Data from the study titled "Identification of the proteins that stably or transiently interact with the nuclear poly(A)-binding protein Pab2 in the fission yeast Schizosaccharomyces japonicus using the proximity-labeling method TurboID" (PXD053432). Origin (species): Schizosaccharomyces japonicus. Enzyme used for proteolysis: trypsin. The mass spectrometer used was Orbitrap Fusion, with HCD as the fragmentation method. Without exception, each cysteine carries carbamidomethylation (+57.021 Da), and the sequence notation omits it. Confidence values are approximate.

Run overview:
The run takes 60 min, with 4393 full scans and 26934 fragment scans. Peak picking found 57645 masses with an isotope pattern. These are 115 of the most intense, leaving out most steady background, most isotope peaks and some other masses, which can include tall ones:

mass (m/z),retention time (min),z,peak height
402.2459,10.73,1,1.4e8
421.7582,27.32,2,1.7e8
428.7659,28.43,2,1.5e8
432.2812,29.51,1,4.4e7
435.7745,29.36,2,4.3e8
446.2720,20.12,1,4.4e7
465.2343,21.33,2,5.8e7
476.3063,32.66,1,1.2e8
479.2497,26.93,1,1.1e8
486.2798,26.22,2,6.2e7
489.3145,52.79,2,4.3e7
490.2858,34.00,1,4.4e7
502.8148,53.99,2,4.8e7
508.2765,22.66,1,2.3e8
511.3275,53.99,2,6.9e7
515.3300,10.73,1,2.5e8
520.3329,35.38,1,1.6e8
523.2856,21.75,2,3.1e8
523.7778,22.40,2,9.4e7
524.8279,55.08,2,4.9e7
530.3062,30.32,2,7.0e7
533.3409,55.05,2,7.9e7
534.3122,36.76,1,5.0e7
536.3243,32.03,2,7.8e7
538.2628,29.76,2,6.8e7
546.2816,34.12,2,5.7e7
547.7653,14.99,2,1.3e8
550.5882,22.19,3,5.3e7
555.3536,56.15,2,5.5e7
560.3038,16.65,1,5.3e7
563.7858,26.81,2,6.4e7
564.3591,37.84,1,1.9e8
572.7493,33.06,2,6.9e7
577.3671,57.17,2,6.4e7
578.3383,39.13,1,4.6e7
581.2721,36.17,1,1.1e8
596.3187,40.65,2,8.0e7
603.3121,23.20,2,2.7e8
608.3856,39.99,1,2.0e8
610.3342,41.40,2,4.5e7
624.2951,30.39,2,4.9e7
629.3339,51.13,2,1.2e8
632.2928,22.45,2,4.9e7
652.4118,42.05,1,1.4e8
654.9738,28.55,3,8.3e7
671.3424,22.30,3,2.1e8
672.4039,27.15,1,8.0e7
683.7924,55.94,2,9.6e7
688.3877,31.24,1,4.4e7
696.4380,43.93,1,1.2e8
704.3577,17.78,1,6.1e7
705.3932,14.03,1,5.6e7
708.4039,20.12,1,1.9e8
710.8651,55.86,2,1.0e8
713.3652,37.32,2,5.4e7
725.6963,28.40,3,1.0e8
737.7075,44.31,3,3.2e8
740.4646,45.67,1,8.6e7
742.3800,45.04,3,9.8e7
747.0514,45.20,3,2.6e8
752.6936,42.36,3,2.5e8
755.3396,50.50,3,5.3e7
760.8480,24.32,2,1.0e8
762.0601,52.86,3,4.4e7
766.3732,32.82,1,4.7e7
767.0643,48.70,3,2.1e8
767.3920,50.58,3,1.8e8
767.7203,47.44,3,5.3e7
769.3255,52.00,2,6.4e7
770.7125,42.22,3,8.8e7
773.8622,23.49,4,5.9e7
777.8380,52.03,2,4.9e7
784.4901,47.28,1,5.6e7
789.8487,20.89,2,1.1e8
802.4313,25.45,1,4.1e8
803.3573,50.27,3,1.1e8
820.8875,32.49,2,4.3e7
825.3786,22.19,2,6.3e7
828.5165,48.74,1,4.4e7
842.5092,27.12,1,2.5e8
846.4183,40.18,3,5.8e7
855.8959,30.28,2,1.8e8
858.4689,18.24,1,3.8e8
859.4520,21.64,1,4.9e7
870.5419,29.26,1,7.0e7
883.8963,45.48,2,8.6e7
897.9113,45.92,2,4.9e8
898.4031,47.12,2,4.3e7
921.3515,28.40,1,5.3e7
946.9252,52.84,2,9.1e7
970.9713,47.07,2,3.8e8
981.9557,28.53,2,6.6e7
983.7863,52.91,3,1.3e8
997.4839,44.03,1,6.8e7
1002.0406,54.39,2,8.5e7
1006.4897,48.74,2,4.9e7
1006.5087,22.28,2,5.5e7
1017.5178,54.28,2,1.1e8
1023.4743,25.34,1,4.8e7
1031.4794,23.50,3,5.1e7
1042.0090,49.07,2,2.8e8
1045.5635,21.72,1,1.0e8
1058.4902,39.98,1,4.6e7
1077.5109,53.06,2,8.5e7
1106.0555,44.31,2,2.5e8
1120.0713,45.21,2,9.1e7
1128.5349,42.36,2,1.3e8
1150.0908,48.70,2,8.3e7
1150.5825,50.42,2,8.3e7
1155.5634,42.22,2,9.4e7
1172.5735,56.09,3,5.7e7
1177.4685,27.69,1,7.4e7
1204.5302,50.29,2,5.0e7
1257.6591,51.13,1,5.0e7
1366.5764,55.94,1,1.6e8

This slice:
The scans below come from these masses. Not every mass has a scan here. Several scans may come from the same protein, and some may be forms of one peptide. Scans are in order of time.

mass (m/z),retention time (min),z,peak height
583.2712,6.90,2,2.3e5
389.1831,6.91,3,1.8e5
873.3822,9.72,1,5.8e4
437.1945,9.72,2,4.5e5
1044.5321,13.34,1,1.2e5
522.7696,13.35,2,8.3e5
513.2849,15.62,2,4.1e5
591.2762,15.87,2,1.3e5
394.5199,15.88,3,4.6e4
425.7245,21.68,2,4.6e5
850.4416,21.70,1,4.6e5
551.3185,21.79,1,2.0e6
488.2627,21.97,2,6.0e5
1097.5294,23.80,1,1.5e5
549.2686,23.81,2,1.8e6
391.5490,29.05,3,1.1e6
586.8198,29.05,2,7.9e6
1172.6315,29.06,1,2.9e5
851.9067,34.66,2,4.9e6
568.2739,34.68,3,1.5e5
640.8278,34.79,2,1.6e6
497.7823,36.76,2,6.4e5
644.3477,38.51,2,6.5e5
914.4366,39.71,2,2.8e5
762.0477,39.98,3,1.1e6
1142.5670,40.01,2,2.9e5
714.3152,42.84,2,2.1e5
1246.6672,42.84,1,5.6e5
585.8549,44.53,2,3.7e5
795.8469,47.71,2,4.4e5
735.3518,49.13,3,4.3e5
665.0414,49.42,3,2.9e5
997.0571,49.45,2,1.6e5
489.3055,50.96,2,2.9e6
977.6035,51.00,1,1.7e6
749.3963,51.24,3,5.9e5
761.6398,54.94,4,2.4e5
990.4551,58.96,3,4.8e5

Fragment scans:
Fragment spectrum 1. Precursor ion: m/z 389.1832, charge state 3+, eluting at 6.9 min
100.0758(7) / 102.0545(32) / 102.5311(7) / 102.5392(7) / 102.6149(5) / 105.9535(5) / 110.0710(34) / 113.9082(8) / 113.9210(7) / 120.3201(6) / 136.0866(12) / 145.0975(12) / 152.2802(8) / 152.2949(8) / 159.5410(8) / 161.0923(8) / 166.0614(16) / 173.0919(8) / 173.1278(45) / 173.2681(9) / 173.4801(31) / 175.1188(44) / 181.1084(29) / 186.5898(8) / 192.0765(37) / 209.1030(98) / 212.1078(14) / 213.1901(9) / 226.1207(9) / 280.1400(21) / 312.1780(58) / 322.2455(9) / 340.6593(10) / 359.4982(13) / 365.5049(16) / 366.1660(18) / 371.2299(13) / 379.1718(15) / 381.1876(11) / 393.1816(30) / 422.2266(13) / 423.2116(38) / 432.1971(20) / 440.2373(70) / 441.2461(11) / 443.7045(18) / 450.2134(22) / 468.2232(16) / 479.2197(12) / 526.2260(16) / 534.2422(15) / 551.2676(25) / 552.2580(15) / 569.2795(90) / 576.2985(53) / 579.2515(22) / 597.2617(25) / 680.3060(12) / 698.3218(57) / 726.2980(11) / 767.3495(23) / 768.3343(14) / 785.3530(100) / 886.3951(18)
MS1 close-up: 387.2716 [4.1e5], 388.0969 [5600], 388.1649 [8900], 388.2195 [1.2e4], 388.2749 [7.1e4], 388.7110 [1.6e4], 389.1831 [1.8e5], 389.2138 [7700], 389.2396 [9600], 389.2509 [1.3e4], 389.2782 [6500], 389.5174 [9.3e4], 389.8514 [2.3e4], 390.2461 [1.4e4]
What it could be:
1. AHATSEEQHR [99%]
Ions assigned:
- 175.1188: y1
- 312.1780: y2
- 440.2373: y3
- 569.2795: y4
- 698.3218: y5
- 785.3530: y6
- 393.1816: y6++
- 886.3951: y7
- 443.7045: y7++
- 479.2197: y8++
- 365.5049: y9+++
- 209.1030: b2
- 280.1400: b3
- 381.1876: b4
- 468.2232: b5
- 597.2617: b6
- 726.2980: b7
- 422.2266: y3-H2O
- 423.2116: y3-NH3
- 212.1078: y3-NH3++
- 551.2676: y4-H2O
- 680.3060: y5-H2O
- 340.6593: y5-H2O++
- 767.3495: y6-H2O
- 450.2134: b5-H2O
- 579.2515: b6-H2O
- 181.1084: a2
- 145.0975: int AT-CO
- 173.0919: int AT
- 102.0545: Imm-E
- 110.0710: Imm-H

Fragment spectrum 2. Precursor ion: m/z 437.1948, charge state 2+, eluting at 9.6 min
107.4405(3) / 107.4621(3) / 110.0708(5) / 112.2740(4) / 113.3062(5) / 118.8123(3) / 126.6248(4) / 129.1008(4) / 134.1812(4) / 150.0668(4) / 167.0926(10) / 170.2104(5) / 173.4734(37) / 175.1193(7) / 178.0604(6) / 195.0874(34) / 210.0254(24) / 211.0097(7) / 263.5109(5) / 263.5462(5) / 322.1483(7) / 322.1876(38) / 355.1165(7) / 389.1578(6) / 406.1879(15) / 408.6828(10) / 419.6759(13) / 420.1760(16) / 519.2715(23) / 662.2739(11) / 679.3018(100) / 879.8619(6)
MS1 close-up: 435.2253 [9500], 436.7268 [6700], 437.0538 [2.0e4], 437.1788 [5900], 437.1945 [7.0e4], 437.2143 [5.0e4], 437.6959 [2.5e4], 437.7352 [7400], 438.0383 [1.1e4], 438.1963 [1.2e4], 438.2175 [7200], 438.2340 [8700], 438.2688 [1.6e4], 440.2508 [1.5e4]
What it could be:
1. GHCIACR [99%]
Ions assigned:
- 175.1193: y1
- 406.1879: y3
- 519.2715: y4
- 679.3018: y5
- 408.6828: y6++
- 195.0874: b2
- 355.1165: b3
- 389.1578: y3-NH3
- 662.2739: y5-NH3
- 167.0926: a2
- 110.0708: Imm-H

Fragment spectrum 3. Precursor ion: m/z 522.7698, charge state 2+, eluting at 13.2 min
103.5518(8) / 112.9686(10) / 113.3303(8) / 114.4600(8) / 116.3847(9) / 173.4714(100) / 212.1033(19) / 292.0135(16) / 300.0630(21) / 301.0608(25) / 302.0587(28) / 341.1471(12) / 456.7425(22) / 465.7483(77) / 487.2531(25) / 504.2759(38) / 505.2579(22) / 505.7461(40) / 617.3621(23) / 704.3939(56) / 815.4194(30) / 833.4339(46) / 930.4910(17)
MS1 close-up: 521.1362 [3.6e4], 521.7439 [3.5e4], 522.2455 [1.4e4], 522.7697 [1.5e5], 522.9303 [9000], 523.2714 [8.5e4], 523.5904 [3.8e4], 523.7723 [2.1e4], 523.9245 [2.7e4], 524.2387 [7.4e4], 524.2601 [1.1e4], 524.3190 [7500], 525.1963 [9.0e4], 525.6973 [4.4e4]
What it could be:
1. NPESLQTQK [99%]
Ions assigned:
- 504.2759: y4
- 617.3621: y5
- 704.3939: y6
- 833.4339: y7
- 930.4910: y8
- 465.7483: y8++
- 212.1033: b2
- 341.1471: b3
- 487.2531: y4-NH3
- 815.4194: y7-H2O
- 456.7425: y8-H2O++

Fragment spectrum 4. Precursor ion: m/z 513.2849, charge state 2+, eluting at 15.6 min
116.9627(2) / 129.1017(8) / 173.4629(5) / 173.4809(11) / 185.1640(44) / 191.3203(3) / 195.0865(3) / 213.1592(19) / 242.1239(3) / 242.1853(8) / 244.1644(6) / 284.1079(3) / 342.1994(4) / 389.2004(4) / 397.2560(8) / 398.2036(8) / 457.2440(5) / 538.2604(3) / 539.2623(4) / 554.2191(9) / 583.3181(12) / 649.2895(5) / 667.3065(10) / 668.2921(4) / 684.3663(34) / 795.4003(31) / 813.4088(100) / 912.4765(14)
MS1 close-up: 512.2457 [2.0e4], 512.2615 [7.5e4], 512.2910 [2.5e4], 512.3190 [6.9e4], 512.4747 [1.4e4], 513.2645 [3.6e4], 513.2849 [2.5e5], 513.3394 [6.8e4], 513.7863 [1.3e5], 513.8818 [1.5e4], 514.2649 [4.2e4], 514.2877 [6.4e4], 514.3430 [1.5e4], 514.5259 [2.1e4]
What it could be:
1. LVETGEHIK [99%]
Ions assigned:
- 397.2560: y3
- 583.3181: y5
- 684.3663: y6
- 813.4088: y7
- 912.4765: y8
- 213.1592: b2
- 342.1994: b3
- 129.1017: y1-H2O
- 242.1853: y2-H2O
- 795.4003: y7-H2O
- 398.2036: y7-H2O++
- 185.1640: a2

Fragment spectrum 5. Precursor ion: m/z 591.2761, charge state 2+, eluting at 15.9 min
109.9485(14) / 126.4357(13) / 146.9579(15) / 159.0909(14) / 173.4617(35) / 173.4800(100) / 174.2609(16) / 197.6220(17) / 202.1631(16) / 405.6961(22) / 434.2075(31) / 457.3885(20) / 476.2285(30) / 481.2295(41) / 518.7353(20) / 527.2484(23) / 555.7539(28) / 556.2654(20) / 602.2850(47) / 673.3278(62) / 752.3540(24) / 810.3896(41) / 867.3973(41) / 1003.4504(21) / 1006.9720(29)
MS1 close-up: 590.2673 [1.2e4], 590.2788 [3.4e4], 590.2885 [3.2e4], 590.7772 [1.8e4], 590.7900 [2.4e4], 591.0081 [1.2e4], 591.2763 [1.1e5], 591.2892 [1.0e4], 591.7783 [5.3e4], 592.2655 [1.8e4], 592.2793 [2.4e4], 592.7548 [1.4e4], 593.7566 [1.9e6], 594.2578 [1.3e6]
What it could be:
1. AGWGHASENPR [99%]
Ions assigned:
- 602.2850: y5
- 673.3278: y6
- 810.3896: y7
- 405.6961: y7++
- 867.3973: y8
- 434.2075: y8++
- 527.2484: y9++
- 555.7539: y10++
- 518.7353: y9-NH3++
- 159.0909: Imm-W

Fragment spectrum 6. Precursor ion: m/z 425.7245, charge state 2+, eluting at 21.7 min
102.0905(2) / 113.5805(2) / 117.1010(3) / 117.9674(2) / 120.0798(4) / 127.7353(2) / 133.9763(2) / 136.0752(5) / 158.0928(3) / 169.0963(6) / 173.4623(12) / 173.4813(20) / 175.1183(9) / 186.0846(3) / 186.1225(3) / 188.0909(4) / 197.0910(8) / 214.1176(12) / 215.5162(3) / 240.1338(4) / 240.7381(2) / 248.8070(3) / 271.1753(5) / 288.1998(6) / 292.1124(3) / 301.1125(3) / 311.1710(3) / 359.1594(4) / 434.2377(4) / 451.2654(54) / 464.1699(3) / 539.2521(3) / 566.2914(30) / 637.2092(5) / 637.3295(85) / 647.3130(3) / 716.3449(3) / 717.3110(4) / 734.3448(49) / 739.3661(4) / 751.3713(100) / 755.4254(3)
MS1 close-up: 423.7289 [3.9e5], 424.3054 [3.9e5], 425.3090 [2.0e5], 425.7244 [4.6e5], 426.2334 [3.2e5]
What it could be:
1. VNADYIR [99%]
Ions assigned:
- 175.1183: y1
- 288.1998: y2
- 451.2654: y3
- 566.2914: y4
- 637.3295: y5
- 751.3713: y6
- 214.1176: b2
- 158.0928: y1-NH3
- 271.1753: y2-NH3
- 434.2377: y3-NH3
- 734.3448: y6-NH3
- 197.0910: b2-NH3
- 186.1225: a2
- 186.0846: int NA
- 301.1125: int NAD
- 136.0752: Imm-Y

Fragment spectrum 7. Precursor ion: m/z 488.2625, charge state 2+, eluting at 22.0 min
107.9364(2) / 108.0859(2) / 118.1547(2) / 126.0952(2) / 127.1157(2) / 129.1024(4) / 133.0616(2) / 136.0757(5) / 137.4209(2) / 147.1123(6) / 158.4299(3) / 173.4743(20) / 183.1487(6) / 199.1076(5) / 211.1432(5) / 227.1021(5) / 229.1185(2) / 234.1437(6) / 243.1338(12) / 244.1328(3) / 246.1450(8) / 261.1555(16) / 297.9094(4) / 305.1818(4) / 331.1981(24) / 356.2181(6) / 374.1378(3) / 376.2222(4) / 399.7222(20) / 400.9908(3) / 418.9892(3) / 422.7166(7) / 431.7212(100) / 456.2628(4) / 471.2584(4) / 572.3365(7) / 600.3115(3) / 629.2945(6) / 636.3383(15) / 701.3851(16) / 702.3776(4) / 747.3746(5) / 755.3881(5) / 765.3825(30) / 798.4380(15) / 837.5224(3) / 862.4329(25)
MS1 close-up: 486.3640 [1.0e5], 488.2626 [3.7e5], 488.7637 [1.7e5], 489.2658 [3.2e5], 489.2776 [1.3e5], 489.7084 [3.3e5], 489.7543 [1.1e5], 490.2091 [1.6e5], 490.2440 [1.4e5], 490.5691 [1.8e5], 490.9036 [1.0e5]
What it could be:
1. LPEM(ox)LAASK [99%]
Ions assigned:
- 147.1123: y1
- 234.1437: y2
- 305.1818: y3
- 376.2222: y4
- 636.3383: y6
- 765.3825: y7
- 862.4329: y8
- 431.7212: y8++
- 211.1432: b2
- 600.3115: b5
- 129.1024: y1-H2O
- 572.3365: y6-CH4SO
- 701.3851: y7-CH4SO
- 747.3746: y7-H2O
- 798.4380: y8-CH4SO
- 399.7222: y8-CH4SO++
- 422.7166: y8-H2O++
- 183.1487: a2
- 456.2628: parent-CH4SO++
- 199.1076: int PE-CO
- 227.1021: int PE
- 374.1378: int PEM(ox)
- 629.2945: int PEM(ox)LAA

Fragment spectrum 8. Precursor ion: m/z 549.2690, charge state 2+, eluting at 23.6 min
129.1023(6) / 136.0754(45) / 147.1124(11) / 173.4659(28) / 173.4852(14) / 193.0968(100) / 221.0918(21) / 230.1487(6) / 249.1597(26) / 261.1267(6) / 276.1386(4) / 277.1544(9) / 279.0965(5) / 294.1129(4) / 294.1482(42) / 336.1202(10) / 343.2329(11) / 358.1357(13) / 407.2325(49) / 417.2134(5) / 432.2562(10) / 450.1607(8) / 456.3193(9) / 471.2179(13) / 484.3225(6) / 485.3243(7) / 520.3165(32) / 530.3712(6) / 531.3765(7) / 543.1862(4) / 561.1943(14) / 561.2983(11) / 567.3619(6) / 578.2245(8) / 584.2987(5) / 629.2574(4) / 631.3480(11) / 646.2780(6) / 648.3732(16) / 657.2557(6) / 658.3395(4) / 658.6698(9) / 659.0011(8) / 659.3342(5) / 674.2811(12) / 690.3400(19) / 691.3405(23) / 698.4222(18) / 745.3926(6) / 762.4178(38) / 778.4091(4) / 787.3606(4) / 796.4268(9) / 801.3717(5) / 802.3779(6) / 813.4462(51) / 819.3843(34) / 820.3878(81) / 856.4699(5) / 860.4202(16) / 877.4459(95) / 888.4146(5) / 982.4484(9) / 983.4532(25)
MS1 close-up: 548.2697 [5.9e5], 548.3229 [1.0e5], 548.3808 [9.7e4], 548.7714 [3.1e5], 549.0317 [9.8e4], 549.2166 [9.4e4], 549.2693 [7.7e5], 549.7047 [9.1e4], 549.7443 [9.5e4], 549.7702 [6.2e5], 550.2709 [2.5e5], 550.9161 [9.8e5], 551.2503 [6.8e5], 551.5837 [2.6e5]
What it could be:
1. GYDNQIIM(ox)K [99%]
Ions assigned:
- 147.1124: y1
- 294.1482: y2
- 407.2325: y3
- 520.3165: y4
- 648.3732: y5
- 762.4178: y6
- 877.4459: y7
- 221.0918: b2
- 336.1202: b3
- 450.1607: b4
- 578.2245: b5
- 129.1023: y1-H2O
- 230.1487: y2-CH4SO
- 276.1386: y2-H2O
- 343.2329: y3-CH4SO
- 456.3193: y4-CH4SO
- 631.3480: y5-NH3
- 698.4222: y6-CH4SO
- 745.3926: y6-NH3
- 813.4462: y7-CH4SO
- 860.4202: y7-NH3
- 561.1943: b5-NH3
- 674.2811: b6-NH3
- 787.3606: b7-NH3
- 193.0968: a2
- 261.1267: int IM(ox)
- 279.0965: int YD
- 358.1357: int DNQ
- 471.2179: int DNQI
- 136.0754: Imm-Y

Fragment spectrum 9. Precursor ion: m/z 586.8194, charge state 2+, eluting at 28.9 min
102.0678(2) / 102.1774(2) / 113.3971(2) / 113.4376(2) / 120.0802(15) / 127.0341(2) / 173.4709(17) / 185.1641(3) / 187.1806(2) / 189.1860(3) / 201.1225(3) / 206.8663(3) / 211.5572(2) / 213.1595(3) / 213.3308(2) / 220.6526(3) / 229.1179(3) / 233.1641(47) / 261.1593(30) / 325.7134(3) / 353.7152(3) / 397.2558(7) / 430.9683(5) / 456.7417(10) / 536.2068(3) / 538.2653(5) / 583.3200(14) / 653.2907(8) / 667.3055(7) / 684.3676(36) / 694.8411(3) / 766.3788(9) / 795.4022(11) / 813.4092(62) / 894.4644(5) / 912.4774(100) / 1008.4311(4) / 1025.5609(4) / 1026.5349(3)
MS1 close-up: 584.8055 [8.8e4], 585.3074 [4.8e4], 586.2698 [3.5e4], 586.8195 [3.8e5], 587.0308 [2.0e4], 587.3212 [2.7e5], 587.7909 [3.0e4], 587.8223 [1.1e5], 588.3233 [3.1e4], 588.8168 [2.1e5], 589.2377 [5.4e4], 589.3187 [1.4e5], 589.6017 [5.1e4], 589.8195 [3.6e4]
Against scan 4, this peptide measures about 147.07 Da heavier. Recurring here: that scan's y3, y5, y6, y7 and y8.
What it could be:
1. FLVETGEHIK [99%]
Ions assigned:
- 397.2558: y3
- 583.3200: y5
- 684.3676: y6
- 813.4092: y7
- 912.4774: y8
- 456.7417: y8++
- 1025.5609: y9
- 261.1593: b2
- 795.4022: y7-H2O
- 894.4644: y8-H2O
- 233.1641: a2
- 185.1641: int LV-CO
- 201.1225: int VE-CO
- 213.1595: int LV
- 229.1179: int VE
- 120.0802: Imm-F

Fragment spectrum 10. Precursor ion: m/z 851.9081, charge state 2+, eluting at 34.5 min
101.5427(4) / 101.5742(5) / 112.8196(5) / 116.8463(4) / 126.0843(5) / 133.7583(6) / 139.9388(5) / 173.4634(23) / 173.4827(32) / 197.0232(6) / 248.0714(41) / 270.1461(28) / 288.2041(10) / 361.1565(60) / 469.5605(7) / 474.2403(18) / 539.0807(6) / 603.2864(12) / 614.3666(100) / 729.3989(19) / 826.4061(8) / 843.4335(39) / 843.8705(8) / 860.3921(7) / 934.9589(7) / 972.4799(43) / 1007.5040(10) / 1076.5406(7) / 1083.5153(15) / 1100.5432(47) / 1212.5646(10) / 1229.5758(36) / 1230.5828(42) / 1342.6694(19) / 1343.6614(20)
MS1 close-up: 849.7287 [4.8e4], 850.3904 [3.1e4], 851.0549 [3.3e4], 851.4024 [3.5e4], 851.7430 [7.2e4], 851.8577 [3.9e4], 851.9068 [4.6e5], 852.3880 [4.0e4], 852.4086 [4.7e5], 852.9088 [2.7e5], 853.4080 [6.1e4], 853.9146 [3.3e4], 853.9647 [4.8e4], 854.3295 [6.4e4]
What it could be:
1. SCILEQENDPTQLR [99%]
Ions assigned:
- 288.2041: y2
- 614.3666: y5
- 729.3989: y6
- 843.4335: y7
- 972.4799: y8
- 1100.5432: y9
- 1229.5758: y10
- 1342.6694: y11
- 248.0714: b2
- 361.1565: b3
- 474.2403: b4
- 603.2864: b5
- 860.3921: b7
- 826.4061: y7-NH3
- 1083.5153: y9-NH3
- 1212.5646: y10-NH3
- 1230.5828: y10 iso1
- 1343.6614: y11 iso1

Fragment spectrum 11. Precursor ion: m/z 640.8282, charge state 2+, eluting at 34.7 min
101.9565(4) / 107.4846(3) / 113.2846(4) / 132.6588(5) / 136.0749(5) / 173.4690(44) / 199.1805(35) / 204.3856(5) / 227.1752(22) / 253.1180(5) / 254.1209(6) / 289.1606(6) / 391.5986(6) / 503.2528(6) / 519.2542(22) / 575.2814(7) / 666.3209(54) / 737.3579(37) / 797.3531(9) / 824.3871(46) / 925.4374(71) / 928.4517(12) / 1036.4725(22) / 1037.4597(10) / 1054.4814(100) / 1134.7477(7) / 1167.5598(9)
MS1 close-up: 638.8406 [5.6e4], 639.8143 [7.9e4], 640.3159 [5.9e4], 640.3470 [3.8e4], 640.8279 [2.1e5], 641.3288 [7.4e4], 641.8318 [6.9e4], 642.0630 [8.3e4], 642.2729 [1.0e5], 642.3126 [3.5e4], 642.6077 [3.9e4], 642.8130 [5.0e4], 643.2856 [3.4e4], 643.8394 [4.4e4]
What it could be:
1. LLETSAFTENR [99%]
Ions assigned:
- 289.1606: y2
- 519.2542: y4
- 666.3209: y5
- 737.3579: y6
- 824.3871: y7
- 925.4374: y8
- 1054.4814: y9
- 1167.5598: y10
- 227.1752: b2
- 1036.4725: y9-H2O
- 1037.4597: y9-NH3
- 575.2814: y10-H2O++
- 199.1805: a2

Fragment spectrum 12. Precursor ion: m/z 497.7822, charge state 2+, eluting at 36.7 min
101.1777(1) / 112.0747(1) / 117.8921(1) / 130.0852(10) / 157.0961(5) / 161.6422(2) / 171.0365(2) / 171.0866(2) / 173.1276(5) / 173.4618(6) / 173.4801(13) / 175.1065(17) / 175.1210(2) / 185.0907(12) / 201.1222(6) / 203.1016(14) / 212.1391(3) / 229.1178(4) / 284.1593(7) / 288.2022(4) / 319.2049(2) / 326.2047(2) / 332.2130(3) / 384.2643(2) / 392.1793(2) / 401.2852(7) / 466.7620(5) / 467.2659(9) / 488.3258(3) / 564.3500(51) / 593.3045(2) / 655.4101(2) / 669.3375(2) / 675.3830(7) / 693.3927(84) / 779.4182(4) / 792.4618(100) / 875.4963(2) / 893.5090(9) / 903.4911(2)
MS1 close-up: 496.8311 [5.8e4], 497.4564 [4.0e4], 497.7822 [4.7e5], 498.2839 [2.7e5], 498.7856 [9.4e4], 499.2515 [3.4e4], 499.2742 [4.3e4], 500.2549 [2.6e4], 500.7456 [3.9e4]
What it could be:
1. TTVEYLIR [99%]
Ions assigned:
- 175.1210: y1
- 288.2022: y2
- 401.2852: y3
- 564.3500: y4
- 693.3927: y5
- 792.4618: y6
- 893.5090: y7
- 203.1016: b2
- 384.2643: y3-NH3
- 675.3830: y5-H2O
- 875.4963: y7-H2O
- 185.0907: b2-H2O
- 284.1593: b3-H2O
- 175.1065: a2
- 173.1276: int TV-CO
- 201.1222: int TV
- 229.1178: int VE
- 392.1793: int VEY

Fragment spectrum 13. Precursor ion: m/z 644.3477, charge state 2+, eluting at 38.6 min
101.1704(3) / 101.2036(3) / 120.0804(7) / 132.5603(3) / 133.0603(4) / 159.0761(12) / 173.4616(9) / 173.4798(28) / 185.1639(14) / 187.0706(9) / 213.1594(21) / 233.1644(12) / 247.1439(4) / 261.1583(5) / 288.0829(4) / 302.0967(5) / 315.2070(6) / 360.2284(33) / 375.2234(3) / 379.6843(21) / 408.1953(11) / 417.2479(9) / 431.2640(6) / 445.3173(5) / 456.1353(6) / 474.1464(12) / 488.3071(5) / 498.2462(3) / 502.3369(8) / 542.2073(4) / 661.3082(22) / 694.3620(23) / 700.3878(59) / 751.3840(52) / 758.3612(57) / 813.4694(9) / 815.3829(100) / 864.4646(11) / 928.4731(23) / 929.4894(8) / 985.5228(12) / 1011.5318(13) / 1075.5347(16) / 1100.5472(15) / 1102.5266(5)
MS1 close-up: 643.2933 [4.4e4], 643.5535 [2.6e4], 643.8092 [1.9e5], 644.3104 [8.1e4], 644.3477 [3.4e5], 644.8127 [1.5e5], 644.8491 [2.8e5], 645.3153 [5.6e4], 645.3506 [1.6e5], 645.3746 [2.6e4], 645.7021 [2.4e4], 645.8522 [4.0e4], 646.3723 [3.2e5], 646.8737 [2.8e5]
What it could be:
1. IVFIGPPGNAM(ox)R [90%]
Ions assigned:
- 661.3082: y6
- 758.3612: y7
- 379.6843: y7++
- 815.3829: y8
- 408.1953: y8++
- 928.4731: y9
- 1075.5347: y10
- 213.1594: b2
- 360.2284: b3
- 694.3620: y7-CH4SO
- 751.3840: y8-CH4SO
- 864.4646: y9-CH4SO
- 1011.5318: y10-CH4SO
- 185.1639: a2
- 233.1644: int FI-CO
- 247.1439: int VF
- 261.1583: int FI
- 417.2479: int VFIG
- 120.0804: Imm-F
Probably mixed in: DADGDIPDLVEK, charge 2, m/z 643.81; its peaks: b2 187.0706, b3 302.0967, y3 375.2234, b5 474.1464, y4 488.3071, y6 700.3878, y7 813.4694, y9 985.5228, y10 1100.5472

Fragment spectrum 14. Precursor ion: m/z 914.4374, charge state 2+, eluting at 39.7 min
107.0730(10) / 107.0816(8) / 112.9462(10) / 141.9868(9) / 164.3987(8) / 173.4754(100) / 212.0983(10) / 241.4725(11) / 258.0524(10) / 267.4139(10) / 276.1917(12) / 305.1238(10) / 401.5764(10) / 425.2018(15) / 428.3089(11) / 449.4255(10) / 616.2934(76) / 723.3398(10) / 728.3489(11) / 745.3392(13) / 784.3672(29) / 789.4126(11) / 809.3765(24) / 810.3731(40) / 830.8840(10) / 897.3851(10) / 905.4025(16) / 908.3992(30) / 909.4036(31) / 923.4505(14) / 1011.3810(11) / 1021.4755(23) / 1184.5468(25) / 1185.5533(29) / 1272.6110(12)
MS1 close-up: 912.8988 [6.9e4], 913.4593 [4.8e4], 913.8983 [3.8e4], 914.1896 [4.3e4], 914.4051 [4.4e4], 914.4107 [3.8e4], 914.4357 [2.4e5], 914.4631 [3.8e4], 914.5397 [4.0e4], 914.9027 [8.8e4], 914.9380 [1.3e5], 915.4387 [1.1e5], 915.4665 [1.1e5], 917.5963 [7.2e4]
What it could be:
1. VSAGTVEYLYEPEENK [90%]
Ions assigned:
- 616.2934: y5
- 745.3392: y6
- 908.3992: y7
- 1021.4755: y8
- 1184.5468: y9
- 909.4036: y7 iso1
- 1185.5533: y9 iso1

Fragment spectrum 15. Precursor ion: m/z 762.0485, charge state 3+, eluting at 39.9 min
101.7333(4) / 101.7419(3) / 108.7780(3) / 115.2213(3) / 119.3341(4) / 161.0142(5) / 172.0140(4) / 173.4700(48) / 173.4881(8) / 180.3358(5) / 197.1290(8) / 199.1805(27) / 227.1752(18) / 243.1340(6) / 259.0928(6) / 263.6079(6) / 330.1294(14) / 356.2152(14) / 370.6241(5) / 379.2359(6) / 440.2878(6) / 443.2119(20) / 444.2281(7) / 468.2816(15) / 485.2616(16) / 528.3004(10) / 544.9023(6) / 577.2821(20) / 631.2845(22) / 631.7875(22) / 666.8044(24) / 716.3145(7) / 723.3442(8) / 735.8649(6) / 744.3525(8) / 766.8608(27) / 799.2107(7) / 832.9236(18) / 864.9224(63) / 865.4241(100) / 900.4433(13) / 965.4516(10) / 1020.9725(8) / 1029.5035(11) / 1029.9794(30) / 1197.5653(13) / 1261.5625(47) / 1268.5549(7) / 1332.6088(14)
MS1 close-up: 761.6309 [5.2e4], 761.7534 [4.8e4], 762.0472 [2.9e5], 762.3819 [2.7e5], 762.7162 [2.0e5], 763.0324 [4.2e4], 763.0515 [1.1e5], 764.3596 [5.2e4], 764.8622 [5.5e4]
What it could be:
1. IIEEAPVSIAPAETFHQM(ox)ER [90%]
Ions assigned:
- 716.3145: y5
- 1261.5625: y10
- 631.2845: y10++
- 1332.6088: y11
- 666.8044: y11++
- 723.3442: y12++
- 766.8608: y13++
- 864.9224: y15++
- 900.4433: y16++
- 227.1752: b2
- 356.2152: b3
- 485.2616: b4
- 1197.5653: y10-CH4SO
- 832.9236: y15-CH4SO++
- 1020.9725: y18-NH3++
- 199.1805: a2
- 197.1290: int PV
- 243.1340: int IE
- 259.0928: int EE
- 330.1294: int EEA
- 443.2119: int IEEA
- 468.2816: int PVSIA
- 631.7875: y10++ iso1
- 865.4241: y15++ iso1

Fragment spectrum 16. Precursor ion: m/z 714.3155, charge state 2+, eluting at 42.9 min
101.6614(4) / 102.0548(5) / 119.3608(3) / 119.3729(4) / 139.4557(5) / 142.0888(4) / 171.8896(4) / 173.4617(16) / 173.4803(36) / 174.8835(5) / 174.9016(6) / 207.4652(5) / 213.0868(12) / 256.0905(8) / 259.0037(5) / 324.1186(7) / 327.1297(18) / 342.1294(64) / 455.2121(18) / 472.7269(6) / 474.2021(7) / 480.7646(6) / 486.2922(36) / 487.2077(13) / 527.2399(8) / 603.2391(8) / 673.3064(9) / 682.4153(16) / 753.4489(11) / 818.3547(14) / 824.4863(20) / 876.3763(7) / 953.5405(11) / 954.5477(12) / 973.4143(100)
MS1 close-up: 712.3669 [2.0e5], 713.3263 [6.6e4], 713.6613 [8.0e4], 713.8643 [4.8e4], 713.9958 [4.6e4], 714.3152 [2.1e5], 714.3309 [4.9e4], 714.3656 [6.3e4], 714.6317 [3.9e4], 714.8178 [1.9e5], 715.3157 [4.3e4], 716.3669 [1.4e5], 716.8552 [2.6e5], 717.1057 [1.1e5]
What it could be:
1. DPELPYGEWNAH [85%]
Ions assigned:
- 527.2399: y4
- 876.3763: y7
- 973.4143: y8
- 487.2077: y8++
- 213.0868: b2
- 342.1294: b3
- 455.2121: b4
- 324.1186: b3-H2O
- 102.0548: Imm-E

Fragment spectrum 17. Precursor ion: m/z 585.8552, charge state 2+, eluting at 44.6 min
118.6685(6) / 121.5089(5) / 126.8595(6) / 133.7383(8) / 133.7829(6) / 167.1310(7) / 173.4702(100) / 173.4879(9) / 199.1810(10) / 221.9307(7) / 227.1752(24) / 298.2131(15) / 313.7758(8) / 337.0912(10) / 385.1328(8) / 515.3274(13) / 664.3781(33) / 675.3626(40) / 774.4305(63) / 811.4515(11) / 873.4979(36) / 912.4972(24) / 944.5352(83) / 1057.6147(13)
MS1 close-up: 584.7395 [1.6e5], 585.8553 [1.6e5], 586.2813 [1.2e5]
What it could be:
1. ILAVVCGALVR [99%]
Ions assigned:
- 515.3274: y5
- 675.3626: y6
- 774.4305: y7
- 873.4979: y8
- 944.5352: y9
- 1057.6147: y10
- 227.1752: b2
- 298.2131: b3
- 199.1810: a2

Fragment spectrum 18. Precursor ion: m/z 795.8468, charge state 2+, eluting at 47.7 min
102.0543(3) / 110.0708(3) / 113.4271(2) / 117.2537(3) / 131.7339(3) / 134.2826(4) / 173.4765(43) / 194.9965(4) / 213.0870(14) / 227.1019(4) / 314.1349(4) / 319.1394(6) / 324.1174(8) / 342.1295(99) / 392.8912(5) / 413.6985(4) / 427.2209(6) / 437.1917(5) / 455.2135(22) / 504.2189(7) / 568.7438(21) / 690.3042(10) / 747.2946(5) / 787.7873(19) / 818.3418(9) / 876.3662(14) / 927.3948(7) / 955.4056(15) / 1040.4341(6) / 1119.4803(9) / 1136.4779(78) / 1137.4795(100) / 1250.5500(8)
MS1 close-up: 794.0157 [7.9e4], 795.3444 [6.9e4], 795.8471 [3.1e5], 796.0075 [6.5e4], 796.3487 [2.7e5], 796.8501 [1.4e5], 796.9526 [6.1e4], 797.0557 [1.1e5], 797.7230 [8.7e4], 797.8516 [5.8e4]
Relative to scan 16, the neutral mass is about 163.06 Da heavier. Shared peaks include scan 16's b2, b3 and b4. Shifted by that mass, divided by the ion's charge: scan 16's y4 to 690.3042 (y5 here), y8 to 1136.4779 (y9 here), y8++ to 568.7438 (y9++ here).
What it could be:
1. DPELPYGEWNAHY [99%]
Ions assigned:
- 319.1394: y2
- 504.2189: y4
- 690.3042: y5
- 876.3662: y7
- 1136.4779: y9
- 568.7438: y9++
- 213.0870: b2
- 342.1295: b3
- 455.2135: b4
- 324.1174: b3-H2O
- 314.1349: a3
- 427.2209: a4
- 227.1019: int PE
- 102.0543: Imm-E
- 110.0708: Imm-H
- 1137.4795: y9 iso1

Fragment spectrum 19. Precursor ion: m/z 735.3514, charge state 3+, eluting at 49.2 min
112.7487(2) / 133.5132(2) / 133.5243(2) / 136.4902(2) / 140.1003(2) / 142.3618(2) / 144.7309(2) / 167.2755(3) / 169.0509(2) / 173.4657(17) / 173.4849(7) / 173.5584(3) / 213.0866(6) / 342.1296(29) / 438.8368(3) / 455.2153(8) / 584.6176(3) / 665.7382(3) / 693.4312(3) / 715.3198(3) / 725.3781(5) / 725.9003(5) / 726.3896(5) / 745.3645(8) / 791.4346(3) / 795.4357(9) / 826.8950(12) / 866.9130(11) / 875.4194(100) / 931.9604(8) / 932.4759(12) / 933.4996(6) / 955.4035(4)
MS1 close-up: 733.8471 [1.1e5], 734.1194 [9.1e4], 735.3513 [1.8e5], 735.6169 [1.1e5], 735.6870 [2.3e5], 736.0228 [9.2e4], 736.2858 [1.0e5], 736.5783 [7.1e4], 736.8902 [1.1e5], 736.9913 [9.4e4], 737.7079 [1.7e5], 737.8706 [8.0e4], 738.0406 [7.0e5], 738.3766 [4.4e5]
Against scan 18, the neutral mass is about 613.35 Da heavier. Shared peaks include that scan's b2, b3 and b4. Shifted by that mass, divided by the ion's charge: that scan's y9++ to 875.4194 (y15++ here).
What it could be:
1. DPELPYGEWNAHYSALVSR [90%]
Ions assigned:
- 795.4357: y7
- 745.3645: y13++
- 826.8950: y14++
- 875.4194: y15++
- 931.9604: y16++
- 213.0866: b2
- 342.1296: b3
- 455.2153: b4
- 866.9130: y15-NH3++

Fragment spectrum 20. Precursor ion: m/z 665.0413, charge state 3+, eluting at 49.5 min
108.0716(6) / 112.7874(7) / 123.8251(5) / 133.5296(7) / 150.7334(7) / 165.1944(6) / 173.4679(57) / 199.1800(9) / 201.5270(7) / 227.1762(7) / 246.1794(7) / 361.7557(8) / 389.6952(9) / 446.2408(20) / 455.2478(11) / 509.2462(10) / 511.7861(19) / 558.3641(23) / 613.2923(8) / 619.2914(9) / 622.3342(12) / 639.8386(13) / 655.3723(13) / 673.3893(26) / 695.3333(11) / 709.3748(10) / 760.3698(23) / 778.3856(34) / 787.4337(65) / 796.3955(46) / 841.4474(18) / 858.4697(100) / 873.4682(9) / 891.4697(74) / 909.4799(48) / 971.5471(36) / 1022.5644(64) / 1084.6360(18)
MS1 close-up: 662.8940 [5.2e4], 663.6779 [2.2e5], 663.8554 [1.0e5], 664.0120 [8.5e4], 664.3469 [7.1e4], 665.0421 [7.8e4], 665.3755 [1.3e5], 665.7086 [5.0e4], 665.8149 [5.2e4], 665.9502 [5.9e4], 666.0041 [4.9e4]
What it could be:
1. NGHTVISSILIANN(deam)GIAAVK [98%]
Ions assigned:
- 246.1794: y2
- 558.3641: y6
- 673.3893: y7
- 787.4337: y8
- 858.4697: y9
- 971.5471: y10
- 1084.6360: y11
- 509.2462: b5
- 622.3342: b6
- 796.3955: b8
- 909.4799: b9
- 455.2478: b9++
- 1022.5644: b10
- 511.7861: b10++
- 841.4474: y9-NH3
- 778.3856: b8-H2O
- 389.6952: b8-H2O++
- 891.4697: b9-H2O
- 446.2408: b9-H2O++
- 199.1800: int IL-CO
- 227.1762: int IL

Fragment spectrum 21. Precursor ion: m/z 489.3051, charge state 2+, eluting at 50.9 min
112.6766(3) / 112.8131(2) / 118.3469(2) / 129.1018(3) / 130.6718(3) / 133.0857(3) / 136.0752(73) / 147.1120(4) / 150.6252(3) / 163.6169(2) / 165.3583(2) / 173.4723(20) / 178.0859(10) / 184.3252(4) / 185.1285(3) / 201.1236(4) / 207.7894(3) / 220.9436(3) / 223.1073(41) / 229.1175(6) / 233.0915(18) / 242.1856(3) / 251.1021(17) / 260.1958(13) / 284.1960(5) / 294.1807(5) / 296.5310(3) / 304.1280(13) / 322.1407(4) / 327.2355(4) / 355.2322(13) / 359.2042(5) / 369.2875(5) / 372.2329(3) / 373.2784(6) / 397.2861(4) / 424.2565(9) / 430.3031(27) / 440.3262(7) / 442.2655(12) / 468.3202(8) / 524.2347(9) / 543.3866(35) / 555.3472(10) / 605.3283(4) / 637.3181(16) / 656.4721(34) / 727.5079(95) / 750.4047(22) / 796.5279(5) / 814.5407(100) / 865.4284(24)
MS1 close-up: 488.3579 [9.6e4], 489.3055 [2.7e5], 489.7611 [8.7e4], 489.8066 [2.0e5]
What it could be:
1. YSALLGILK [99%]
Ions assigned:
- 147.1120: y1
- 260.1958: y2
- 373.2784: y3
- 430.3031: y4
- 543.3866: y5
- 656.4721: y6
- 727.5079: y7
- 814.5407: y8
- 251.1021: b2
- 322.1407: b3
- 605.3283: b6
- 129.1018: y1-H2O
- 242.1856: y2-H2O
- 796.5279: y8-H2O
- 233.0915: b2-H2O
- 304.1280: b3-H2O
- 223.1073: a2
- 185.1285: int AL
- 284.1960: int LLG
- 355.2322: int ALLG
- 136.0752: Imm-Y

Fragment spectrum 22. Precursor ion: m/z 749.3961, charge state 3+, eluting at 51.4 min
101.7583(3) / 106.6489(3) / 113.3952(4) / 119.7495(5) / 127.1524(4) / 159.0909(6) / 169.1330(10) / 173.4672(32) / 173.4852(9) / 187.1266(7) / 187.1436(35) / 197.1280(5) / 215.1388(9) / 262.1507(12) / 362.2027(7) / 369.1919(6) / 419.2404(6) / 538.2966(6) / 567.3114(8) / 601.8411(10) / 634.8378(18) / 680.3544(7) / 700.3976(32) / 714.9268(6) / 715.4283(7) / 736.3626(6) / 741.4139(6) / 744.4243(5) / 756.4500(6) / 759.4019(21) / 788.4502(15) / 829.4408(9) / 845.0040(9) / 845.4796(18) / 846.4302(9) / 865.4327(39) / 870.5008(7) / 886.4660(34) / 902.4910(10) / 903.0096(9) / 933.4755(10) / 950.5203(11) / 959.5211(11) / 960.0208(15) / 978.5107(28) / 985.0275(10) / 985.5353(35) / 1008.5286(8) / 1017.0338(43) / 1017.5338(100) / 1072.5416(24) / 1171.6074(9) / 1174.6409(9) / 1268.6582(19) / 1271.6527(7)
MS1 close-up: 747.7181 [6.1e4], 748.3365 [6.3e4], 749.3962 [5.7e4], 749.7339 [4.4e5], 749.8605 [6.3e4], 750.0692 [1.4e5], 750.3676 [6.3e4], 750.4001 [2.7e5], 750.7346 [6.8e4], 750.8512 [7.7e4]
What it could be:
1. HALPFNGQLPVWGEPQIAGSK [99%]
Ions assigned:
- 362.2027: y4
- 700.3976: y7
- 829.4408: y8
- 886.4660: y9
- 1072.5416: y10
- 1171.6074: y11
- 1268.6582: y12
- 634.8378: y12++
- 419.2404: b4
- 680.3544: b6
- 369.1919: b7++
- 865.4327: b8
- 978.5107: b9
- 538.2966: b10++
- 1174.6409: b11
- 950.5203: a9
- 159.0909: Imm-W

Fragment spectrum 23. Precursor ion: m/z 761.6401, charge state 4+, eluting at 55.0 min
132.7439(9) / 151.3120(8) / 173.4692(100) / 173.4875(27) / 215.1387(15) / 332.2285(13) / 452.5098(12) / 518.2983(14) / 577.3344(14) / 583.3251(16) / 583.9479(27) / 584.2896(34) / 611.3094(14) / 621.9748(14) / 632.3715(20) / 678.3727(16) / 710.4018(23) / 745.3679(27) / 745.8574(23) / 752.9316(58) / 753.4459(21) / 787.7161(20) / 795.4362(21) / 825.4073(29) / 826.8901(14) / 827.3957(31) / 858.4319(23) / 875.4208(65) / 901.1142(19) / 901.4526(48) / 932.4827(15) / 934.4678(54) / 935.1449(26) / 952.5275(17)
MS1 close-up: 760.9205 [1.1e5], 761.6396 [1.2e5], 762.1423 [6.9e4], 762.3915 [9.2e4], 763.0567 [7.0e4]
What it could be:
1. ELVEVLRDPELPYGEWNAHYSALVSR via the M+1 peak [90%]
Ions assigned:
- 632.3715: y6
- 795.4362: y7
- 932.4827: y8
- 745.3679: y13++
- 826.8901: y14++
- 875.4208: y15++
- 583.9479: y15+++
- 901.1142: y23+++
- 215.1387: a2
- 827.3957: y14++ iso1
- 901.4526: y23+++ iso1

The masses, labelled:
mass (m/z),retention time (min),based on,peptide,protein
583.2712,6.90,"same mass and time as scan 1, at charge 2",AHATSEEQHR,cut6
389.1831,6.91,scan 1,AHATSEEQHR,cut6
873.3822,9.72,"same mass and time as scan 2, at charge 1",GHCIACR,cut6
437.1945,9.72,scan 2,GHCIACR,cut6
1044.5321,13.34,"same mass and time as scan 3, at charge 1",NPESLQTQK,cut6
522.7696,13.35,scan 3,NPESLQTQK,cut6
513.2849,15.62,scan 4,LVETGEHIK,cut6
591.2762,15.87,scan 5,AGWGHASENPR,cut6
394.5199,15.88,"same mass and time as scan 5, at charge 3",AGWGHASENPR,cut6
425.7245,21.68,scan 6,VNADYIR,cut6
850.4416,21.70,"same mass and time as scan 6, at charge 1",VNADYIR,cut6
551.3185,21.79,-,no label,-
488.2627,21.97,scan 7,LPEM(ox)LAASK,cut6
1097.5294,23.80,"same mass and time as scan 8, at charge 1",GYDNQIIM(ox)K,cut6
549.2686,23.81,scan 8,GYDNQIIM(ox)K,cut6
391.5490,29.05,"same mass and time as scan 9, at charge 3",FLVETGEHIK,cut6
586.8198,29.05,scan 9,FLVETGEHIK,cut6
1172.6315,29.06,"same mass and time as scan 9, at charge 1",FLVETGEHIK,cut6
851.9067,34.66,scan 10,SCILEQENDPTQLR,cut6
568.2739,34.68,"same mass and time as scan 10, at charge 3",SCILEQENDPTQLR,cut6
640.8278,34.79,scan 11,LLETSAFTENR,cut6
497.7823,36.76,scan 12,TTVEYLIR,cut6
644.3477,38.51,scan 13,IVFIGPPGNAM(ox)R,cut6
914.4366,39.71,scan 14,VSAGTVEYLYEPEENK,cut6
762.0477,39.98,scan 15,IIEEAPVSIAPAETFHQM(ox)ER,cut6
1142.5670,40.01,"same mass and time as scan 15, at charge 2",IIEEAPVSIAPAETFHQM(ox)ER,cut6
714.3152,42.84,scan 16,DPELPYGEWNAH,cut6
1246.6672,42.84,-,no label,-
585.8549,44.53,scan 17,ILAVVCGALVR,cut6
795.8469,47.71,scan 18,DPELPYGEWNAHY,cut6
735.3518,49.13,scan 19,DPELPYGEWNAHYSALVSR,cut6
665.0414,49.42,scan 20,NGHTVISSILIANN(deam)GIAAVK,cut6
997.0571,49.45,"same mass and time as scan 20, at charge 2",NGHTVISSILIANN(deam)GIAAVK,cut6
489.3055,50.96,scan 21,YSALLGILK,cut6
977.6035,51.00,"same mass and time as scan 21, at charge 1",YSALLGILK,cut6
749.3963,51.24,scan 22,HALPFNGQLPVWGEPQIAGSK,cut6
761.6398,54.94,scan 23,ELVEVLRDPELPYGEWNAHYSALVSR via the M+1 peak,cut6
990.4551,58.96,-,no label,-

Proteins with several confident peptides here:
- Scans 1, 2, 3, 4, 5, 6, 7, 8, 9, 10, 11, 12, 13, 14, 15, 16, 17, 18, 19, 20, 21, 22 and 23: 23 peptides of Acetyl-CoA/biotin carboxylase (cut6, B6K3W9). These scans cover residues 82-101, 133-139, 176-195, 198-209, 356-375, 387-402, 466-474, 480-486, 566-584, 606-626, 719-732, 742-751, 805-825, 830-838, 843-851 and 856-881 of its 2289 residues.